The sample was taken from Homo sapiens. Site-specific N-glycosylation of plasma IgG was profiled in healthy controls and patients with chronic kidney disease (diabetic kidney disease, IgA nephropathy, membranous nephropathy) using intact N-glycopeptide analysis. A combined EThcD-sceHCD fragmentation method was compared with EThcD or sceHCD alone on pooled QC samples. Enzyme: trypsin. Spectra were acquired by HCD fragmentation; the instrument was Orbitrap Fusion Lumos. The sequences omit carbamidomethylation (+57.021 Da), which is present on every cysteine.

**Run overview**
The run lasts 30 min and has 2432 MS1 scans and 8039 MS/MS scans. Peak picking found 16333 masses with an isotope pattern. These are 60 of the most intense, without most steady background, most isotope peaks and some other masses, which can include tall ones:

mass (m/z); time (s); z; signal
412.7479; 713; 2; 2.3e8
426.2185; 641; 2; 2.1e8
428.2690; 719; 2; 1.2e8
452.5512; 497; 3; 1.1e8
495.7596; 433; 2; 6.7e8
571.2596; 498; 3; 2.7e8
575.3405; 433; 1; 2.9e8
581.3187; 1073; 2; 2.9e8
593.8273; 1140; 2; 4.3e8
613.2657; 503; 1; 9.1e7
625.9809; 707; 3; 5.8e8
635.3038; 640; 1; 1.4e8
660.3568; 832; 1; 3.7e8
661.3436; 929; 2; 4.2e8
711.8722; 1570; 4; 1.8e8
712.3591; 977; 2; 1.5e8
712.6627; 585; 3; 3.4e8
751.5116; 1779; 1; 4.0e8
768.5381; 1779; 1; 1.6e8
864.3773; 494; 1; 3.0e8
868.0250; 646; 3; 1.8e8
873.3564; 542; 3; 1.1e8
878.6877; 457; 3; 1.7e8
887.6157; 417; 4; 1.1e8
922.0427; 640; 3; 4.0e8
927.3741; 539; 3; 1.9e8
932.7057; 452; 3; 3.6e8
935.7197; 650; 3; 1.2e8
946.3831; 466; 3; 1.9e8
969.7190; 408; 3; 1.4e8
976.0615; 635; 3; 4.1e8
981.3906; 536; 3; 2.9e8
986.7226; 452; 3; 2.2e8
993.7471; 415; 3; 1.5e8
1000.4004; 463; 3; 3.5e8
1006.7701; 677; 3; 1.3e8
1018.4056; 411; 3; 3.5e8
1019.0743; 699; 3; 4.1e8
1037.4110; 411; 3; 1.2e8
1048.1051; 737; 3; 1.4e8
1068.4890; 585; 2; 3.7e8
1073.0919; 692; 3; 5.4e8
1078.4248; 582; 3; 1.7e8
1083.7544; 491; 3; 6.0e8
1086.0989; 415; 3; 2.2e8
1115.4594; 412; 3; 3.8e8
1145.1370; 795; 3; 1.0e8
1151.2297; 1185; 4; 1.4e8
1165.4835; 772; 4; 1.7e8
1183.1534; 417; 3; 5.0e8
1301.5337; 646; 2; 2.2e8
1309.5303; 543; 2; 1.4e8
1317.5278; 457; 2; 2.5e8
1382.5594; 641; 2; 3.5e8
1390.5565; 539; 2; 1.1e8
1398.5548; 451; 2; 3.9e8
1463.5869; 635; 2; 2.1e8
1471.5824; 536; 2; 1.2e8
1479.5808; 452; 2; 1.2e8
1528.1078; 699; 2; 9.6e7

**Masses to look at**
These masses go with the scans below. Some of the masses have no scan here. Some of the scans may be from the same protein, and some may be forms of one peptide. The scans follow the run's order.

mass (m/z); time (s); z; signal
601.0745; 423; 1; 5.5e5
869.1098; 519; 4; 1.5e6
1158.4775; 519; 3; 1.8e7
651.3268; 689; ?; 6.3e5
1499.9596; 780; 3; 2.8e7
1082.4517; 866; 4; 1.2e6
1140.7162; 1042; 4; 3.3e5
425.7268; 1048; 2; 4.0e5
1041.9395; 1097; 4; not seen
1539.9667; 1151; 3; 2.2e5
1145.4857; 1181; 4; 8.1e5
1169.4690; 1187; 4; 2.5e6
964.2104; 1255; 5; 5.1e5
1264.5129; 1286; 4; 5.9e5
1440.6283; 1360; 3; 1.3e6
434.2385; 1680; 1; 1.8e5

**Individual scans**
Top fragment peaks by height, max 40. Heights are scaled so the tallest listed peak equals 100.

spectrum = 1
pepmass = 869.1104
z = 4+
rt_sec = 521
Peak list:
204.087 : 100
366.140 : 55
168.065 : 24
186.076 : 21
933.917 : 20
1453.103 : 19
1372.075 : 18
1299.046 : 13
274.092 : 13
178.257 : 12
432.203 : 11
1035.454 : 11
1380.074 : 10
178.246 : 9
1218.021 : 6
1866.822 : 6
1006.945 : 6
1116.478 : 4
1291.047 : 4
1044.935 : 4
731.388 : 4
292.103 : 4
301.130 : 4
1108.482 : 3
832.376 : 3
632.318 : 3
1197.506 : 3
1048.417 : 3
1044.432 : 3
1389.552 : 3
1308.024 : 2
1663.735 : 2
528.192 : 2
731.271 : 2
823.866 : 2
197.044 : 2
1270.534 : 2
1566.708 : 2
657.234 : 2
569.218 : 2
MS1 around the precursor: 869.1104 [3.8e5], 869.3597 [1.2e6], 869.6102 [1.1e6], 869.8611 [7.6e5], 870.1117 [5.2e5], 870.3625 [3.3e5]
Rank 1: HYTNSSQDVTVPCR with an N-glycan of about 1810 Da, composition not settled - fairly confident, 90%
What each peak is: oxonium HexNAc at 204.087, oxonium HexHexNAc at 366.140, oxonium HexNAc-2H2O at 168.065, oxonium HexNAc-H2O at 186.076, Y1^2+ at 933.917, y(3) at 432.203, Y2^2+ at 1035.454, Y1 at 1866.822, Y1+Fuc^2+ at 1006.945, b(10)-17 at 1116.478, y(6) at 731.388, b(2) at 301.130, Y2+Fuc^2+ at 1108.482, Y0^2+ at 832.376, y(5) at 632.318, Y4^2+ at 1197.506, Y0 at 1663.735, oxonium Hex2HexNAc at 528.192

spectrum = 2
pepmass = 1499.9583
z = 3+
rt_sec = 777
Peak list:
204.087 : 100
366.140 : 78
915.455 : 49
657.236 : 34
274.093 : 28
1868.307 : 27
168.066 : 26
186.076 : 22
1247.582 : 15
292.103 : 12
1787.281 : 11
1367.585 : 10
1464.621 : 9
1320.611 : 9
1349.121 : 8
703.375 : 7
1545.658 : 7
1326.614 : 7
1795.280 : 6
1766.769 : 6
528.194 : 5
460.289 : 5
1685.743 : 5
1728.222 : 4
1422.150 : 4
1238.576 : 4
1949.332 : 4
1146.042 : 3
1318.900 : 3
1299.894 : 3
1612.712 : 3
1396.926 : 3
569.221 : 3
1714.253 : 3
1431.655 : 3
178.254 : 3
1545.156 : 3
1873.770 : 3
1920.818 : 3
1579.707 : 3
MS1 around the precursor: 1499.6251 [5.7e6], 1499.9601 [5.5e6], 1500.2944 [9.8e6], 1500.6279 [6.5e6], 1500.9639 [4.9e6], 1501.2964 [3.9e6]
Rank 1: none found

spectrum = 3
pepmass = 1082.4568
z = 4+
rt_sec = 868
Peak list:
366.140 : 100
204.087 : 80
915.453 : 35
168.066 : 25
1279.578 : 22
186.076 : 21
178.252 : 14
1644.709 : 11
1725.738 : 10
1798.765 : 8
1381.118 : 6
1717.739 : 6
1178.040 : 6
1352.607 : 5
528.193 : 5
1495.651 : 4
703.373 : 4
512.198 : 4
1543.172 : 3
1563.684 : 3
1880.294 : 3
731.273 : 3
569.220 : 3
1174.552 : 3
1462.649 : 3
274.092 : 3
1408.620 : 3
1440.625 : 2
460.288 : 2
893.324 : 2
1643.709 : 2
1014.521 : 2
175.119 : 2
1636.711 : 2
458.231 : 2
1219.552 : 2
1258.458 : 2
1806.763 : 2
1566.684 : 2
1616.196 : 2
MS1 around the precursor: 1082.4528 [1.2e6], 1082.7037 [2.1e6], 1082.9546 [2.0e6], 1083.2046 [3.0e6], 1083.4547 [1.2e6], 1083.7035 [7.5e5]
Rank 1: GLTFQQNASSM[+15.9949]CVPDQDTAIR with an N-glycan of about 1972 Da, composition not settled - fairly confident, 90%
What each peak is: oxonium HexHexNAc at 366.140, oxonium HexNAc at 204.087, y(8) at 915.453, oxonium HexNAc-2H2O at 168.066, Y1^2+ at 1279.578, oxonium HexNAc-H2O at 186.076, Y2^2+ at 1381.118, Y0^2+ at 1178.040, Y1+Fuc^2+ at 1352.607, oxonium Hex2HexNAc at 528.193, y(13) at 1495.651, y(6) at 703.373, oxonium HexHexNAcFuc at 512.198, Y4^2+ at 1543.172, y(10) at 1174.552, y(12) at 1408.620, b(13) at 1440.625, y(4) at 460.288, y(9) at 1014.521, y(1) at 175.119, y(8)^2+ at 458.231, y(14) at 1566.684

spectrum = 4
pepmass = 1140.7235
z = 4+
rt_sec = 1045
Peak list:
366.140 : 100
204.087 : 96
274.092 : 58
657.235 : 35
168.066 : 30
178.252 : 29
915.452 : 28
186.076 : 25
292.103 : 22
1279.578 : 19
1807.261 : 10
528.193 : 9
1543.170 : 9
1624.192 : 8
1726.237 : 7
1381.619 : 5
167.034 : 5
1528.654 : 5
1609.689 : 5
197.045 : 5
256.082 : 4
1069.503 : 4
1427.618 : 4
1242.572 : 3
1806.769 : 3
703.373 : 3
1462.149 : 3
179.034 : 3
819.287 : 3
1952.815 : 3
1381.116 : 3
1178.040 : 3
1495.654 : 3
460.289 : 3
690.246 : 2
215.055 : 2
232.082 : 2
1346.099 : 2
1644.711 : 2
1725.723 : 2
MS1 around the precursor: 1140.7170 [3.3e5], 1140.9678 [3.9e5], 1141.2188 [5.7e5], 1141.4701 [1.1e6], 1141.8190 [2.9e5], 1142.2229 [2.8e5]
Rank 1: GLTFQQN[+2204.7724]ASSM[+15.9949]CVPDQDTAIR - fairly confident, 90%
What each peak is: oxonium HexHexNAc at 366.140, oxonium HexNAc at 204.087, oxonium NeuAc-H2O at 274.092, oxonium HexHexNAcNeuAc at 657.235, oxonium HexNAc-2H2O at 168.066, y(8) at 915.452, oxonium HexNAc-H2O at 186.076, oxonium NeuAc at 292.103, Y1^2+ at 1279.578, oxonium Hex2HexNAc at 528.193, Y4^2+ at 1543.170, Y5^2+ at 1624.192, Y2^2+ isotope at 1381.619, y(6) at 703.373, Y3^2+ at 1462.149, Y2^2+ at 1381.116, Y0^2+ at 1178.040, y(13) at 1495.654, y(4) at 460.289

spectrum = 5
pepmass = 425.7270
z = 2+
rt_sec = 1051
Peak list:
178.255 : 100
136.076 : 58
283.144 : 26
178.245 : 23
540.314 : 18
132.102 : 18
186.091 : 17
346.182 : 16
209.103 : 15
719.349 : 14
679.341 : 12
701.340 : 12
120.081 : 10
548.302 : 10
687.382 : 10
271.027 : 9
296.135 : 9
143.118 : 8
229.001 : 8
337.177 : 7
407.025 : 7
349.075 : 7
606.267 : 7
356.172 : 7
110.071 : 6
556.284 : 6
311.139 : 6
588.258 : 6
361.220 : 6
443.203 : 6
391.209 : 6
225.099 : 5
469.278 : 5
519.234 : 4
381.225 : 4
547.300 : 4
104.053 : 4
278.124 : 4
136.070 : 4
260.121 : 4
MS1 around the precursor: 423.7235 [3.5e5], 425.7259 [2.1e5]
Rank 1: YFAHSIL - confident, 99%
What each peak is: Y immonium at 136.076, a(2) at 283.144, y(5) at 540.314, y(1) at 132.102, internal-AH at 209.103, b(6) at 719.349, b(6)-18 at 701.340, F immonium at 120.081, y(6) at 687.382, internal-AHS at 296.135, b(5) at 606.267, internal-FAH at 356.172, H immonium at 110.071, b(2) at 311.139, b(5)-18 at 588.258, internal-FAHS at 443.203, internal-HS at 225.099, y(4) at 469.278, b(4) at 519.234, internal-AHS-18 at 278.124, b(4)^2+ at 260.121

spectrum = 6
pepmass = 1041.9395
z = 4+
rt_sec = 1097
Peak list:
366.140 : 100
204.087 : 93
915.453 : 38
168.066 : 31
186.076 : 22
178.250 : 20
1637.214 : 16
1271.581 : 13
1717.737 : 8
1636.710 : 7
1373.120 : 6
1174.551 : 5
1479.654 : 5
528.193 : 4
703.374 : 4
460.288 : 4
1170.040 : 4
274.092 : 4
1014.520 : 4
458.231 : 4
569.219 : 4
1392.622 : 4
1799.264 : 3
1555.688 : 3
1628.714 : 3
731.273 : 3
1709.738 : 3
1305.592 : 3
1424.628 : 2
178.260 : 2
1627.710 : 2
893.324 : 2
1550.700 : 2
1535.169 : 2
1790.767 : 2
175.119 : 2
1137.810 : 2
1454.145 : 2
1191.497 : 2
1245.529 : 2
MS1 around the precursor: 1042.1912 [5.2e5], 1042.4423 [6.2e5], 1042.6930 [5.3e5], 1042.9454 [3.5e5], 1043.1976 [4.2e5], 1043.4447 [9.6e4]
Rank 1: GLTFQQN[+1825.6610]ASSMCVPDQDTAIR - fairly confident, 90%
What each peak is: oxonium HexHexNAc at 366.140, oxonium HexNAc at 204.087, y(8) at 915.453, oxonium HexNAc-2H2O at 168.066, oxonium HexNAc-H2O at 186.076, Y1^2+ at 1271.581, b(15) at 1636.710, Y2^2+ at 1373.120, y(10) at 1174.551, y(13) at 1479.654, oxonium Hex2HexNAc at 528.193, y(6) at 703.374, y(4) at 460.288, Y0^2+ at 1170.040, y(9) at 1014.520, y(8)^2+ at 458.231, y(12) at 1392.622, y(11) at 1305.592, b(13) at 1424.628, y(14) at 1550.700, Y4^2+ at 1535.169, y(1) at 175.119, Y3^2+ at 1454.145

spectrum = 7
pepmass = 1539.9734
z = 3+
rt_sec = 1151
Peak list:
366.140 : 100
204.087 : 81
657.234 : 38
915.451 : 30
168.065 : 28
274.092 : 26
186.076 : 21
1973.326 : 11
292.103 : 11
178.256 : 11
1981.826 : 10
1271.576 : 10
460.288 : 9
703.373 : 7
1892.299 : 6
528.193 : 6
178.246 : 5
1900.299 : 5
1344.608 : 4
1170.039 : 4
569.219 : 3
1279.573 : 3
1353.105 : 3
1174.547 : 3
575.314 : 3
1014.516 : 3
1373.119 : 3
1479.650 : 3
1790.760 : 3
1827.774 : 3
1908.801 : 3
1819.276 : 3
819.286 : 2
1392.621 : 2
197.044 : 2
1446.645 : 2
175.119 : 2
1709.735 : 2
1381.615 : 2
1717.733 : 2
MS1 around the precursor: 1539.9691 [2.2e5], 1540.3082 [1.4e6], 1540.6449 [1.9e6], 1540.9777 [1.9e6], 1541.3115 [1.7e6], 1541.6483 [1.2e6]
Rank 1: GLTFQQNASSMCVPDQDTAIR carrying about 2279 Da of N-glycan of unsettled composition - fairly confident, 90%
What each peak is: oxonium HexHexNAc at 366.140, oxonium HexNAc at 204.087, oxonium HexHexNAcNeuAc at 657.234, y(8) at 915.451, oxonium HexNAc-2H2O at 168.065, oxonium NeuAc-H2O at 274.092, oxonium HexNAc-H2O at 186.076, oxonium NeuAc at 292.103, Y1^2+ at 1271.576, y(4) at 460.288, y(6) at 703.373, oxonium Hex2HexNAc at 528.193, Y0^2+ at 1170.039, y(10) at 1174.547, y(5) at 575.314, y(9) at 1014.516, Y2^2+ at 1373.119, y(13) at 1479.650, y(12) at 1392.621, y(1) at 175.119

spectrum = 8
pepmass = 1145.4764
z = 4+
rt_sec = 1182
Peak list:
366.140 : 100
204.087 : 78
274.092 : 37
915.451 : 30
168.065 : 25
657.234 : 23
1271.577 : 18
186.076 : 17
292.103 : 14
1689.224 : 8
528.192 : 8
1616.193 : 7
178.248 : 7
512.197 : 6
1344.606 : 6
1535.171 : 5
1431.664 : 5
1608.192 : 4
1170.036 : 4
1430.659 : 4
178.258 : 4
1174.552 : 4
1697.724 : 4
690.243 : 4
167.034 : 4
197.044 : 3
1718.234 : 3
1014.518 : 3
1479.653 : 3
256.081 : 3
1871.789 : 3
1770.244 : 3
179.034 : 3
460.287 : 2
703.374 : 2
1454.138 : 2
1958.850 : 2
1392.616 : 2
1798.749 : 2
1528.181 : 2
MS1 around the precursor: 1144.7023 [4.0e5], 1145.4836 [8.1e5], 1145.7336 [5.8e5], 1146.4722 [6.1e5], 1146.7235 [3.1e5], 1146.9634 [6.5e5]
Rank 1: GLTFQQNASSMCVPDQDTAIR, glycosylated (about 2239 Da of glycan, composition uncertain), taking the precursor as the M+1 isotope peak - fairly confident, 90%
What each peak is: oxonium HexHexNAc at 366.140, oxonium HexNAc at 204.087, y(8) at 915.451, oxonium HexNAc-2H2O at 168.065, Y1^2+ at 1271.577, oxonium HexNAc-H2O at 186.076, oxonium Hex2HexNAc at 528.192, Y5^2+ at 1616.193, oxonium HexHexNAcFuc at 512.197, Y1+Fuc^2+ at 1344.606, Y4^2+ at 1535.171, Y0^2+ at 1170.036, y(10) at 1174.552, y(9) at 1014.518, y(13) at 1479.653, y(4) at 460.287, y(6) at 703.374, Y3^2+ at 1454.138, y(12) at 1392.616

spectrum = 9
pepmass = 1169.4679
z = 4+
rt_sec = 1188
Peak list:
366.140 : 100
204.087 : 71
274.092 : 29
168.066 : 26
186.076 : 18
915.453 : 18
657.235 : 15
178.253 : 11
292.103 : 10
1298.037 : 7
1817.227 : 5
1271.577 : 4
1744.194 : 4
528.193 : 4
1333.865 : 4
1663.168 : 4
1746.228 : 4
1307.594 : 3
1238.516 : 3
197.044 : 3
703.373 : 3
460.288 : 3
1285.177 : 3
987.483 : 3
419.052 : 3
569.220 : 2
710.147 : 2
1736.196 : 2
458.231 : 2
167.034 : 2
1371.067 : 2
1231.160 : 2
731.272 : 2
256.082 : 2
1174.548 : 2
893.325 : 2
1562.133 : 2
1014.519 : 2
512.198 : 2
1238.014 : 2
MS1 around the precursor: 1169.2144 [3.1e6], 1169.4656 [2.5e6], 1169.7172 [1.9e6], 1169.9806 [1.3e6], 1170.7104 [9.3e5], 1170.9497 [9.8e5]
Rank 1: no reliable match

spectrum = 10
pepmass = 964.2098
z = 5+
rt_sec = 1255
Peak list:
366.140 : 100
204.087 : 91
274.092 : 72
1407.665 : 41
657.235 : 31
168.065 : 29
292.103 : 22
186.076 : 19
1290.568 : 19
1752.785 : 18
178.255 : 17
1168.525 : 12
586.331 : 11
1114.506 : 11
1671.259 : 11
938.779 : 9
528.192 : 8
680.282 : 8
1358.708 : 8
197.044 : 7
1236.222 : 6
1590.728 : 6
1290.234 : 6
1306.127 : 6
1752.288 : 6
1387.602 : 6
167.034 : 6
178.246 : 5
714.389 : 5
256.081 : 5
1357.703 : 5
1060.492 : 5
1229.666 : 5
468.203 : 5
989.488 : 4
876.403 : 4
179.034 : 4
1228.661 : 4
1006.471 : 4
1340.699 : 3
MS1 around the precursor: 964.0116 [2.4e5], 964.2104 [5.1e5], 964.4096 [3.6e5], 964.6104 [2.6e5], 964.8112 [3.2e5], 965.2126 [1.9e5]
Rank 1: unidentified

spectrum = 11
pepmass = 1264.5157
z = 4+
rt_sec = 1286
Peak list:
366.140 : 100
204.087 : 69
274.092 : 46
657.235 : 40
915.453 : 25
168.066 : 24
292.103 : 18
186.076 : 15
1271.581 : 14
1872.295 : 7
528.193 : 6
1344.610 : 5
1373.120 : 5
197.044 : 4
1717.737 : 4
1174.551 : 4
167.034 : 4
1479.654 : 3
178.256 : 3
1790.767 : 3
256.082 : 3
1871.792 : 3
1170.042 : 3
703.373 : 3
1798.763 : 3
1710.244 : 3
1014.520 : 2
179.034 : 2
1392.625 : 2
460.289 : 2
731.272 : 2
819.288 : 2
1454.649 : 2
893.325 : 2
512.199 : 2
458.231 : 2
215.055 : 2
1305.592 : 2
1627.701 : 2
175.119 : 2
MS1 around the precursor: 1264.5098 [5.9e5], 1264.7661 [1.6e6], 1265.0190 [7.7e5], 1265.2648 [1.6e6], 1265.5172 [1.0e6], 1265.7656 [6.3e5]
Rank 1: GLTFQQN[+2715.9626]ASSMCVPDQDTAIR - fairly confident, 90%
What each peak is: oxonium HexHexNAc at 366.140, oxonium HexNAc at 204.087, oxonium NeuAc-H2O at 274.092, oxonium HexHexNAcNeuAc at 657.235, y(8) at 915.453, oxonium HexNAc-2H2O at 168.066, oxonium NeuAc at 292.103, oxonium HexNAc-H2O at 186.076, Y1^2+ at 1271.581, oxonium Hex2HexNAc at 528.193, Y1+Fuc^2+ at 1344.610, Y2^2+ at 1373.120, y(10) at 1174.551, y(13) at 1479.654, Y0^2+ at 1170.042, y(6) at 703.373, y(9) at 1014.520, y(12) at 1392.625, y(4) at 460.289, oxonium HexHexNAcFuc at 512.199, y(8)^2+ at 458.231, y(11) at 1305.592, y(1) at 175.119

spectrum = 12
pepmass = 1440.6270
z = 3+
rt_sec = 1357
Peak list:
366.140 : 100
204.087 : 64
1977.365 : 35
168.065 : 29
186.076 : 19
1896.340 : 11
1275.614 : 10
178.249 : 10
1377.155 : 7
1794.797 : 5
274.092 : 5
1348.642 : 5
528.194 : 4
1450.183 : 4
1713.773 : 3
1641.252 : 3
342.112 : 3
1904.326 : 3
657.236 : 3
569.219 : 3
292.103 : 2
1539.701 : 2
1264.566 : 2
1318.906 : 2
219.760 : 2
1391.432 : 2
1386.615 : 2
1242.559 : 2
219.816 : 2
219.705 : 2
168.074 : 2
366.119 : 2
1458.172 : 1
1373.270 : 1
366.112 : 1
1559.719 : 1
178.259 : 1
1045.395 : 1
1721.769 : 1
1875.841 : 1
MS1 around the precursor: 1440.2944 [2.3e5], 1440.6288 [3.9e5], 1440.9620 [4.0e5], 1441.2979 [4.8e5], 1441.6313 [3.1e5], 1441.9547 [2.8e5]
Rank 1: unidentified

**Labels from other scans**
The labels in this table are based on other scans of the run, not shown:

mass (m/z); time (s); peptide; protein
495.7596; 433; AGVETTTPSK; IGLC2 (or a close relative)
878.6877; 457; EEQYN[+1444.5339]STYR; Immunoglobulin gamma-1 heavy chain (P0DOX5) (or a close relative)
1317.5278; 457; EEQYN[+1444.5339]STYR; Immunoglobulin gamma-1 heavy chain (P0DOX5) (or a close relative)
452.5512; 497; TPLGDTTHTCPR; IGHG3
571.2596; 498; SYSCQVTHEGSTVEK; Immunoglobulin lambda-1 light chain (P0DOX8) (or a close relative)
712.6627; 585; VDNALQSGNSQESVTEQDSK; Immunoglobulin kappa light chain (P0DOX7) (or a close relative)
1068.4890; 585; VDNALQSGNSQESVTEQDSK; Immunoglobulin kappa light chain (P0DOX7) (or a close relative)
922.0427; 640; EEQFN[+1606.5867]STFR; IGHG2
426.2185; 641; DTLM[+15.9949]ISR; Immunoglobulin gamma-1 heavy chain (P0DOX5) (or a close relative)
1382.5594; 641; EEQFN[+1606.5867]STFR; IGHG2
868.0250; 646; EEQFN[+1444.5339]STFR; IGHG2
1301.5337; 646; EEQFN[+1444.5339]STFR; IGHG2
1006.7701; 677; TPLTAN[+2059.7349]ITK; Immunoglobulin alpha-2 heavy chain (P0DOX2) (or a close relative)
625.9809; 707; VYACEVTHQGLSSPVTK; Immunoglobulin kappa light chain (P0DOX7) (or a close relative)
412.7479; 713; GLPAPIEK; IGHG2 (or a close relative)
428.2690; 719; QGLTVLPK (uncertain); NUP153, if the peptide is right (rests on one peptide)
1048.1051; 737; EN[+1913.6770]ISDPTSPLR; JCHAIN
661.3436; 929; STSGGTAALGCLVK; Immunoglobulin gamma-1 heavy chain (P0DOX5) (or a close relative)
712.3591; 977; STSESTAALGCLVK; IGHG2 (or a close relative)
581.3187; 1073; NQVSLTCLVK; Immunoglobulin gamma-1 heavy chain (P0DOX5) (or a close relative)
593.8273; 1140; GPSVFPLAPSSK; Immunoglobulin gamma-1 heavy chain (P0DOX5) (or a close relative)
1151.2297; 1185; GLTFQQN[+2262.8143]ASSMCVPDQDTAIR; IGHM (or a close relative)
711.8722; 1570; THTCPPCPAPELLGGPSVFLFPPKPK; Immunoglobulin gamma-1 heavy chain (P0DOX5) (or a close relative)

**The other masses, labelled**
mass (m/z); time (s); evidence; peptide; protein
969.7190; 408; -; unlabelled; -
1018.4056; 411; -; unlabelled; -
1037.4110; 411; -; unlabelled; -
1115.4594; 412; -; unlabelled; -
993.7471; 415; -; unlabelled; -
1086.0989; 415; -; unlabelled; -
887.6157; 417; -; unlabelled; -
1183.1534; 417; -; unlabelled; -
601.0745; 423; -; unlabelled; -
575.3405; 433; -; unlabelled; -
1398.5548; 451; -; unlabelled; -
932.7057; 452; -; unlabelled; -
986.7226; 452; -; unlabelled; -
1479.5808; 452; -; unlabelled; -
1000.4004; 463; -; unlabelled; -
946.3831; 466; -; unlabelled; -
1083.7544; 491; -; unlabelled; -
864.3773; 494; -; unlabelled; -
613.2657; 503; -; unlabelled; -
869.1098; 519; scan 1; HYTNSSQDVTVPCR carrying about 1810 Da of N-glycan of unsettled composition; Immunoglobulin alpha-2 heavy chain (P0DOX2) (or a close relative)
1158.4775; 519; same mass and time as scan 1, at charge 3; HYTNSSQDVTVPCR, glycosylated (about 1810 Da of glycan, composition uncertain); Immunoglobulin alpha-2 heavy chain (P0DOX2) (or a close relative)
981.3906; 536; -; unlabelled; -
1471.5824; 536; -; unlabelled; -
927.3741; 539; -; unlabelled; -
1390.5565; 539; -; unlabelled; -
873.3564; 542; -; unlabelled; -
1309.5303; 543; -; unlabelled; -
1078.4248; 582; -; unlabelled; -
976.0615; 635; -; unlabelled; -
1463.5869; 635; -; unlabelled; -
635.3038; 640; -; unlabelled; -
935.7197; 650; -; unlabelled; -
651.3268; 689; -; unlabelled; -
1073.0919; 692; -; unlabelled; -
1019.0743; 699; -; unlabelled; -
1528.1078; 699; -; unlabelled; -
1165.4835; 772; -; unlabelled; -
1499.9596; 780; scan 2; unlabelled; -
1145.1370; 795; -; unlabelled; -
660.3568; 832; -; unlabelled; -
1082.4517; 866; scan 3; GLTFQQNASSM[+15.9949]CVPDQDTAIR with an N-glycan of about 1972 Da, composition not settled; IGHM (or a close relative)
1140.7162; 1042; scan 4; GLTFQQN[+2204.7724]ASSM[+15.9949]CVPDQDTAIR; IGHM (or a close relative)
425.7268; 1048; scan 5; YFAHSIL; IGHM (or a close relative)
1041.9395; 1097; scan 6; GLTFQQN[+1825.6610]ASSMCVPDQDTAIR; IGHM (or a close relative)
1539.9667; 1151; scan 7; GLTFQQNASSMCVPDQDTAIR plus an N-glycan near 2279 Da; its composition is open; IGHM (or a close relative)
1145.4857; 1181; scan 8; GLTFQQNASSMCVPDQDTAIR plus an N-glycan near 2239 Da; its composition is open, taking the precursor as the M+1 isotope peak; IGHM (or a close relative)
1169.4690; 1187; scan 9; unlabelled; -
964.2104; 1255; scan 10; unlabelled; -
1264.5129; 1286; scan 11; GLTFQQN[+2715.9626]ASSMCVPDQDTAIR; IGHM (or a close relative)
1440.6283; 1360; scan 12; unlabelled; -
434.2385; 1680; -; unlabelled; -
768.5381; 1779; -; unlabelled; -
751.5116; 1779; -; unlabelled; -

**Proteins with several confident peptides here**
- Scans 3, 4, 5, 6, 7, 8 and 11: 2 peptides of Immunoglobulin heavy constant mu (IGHM, P01871). These scans cover residues 203-223 and 392-398 of its 474 residues. Each could also come from a close relative.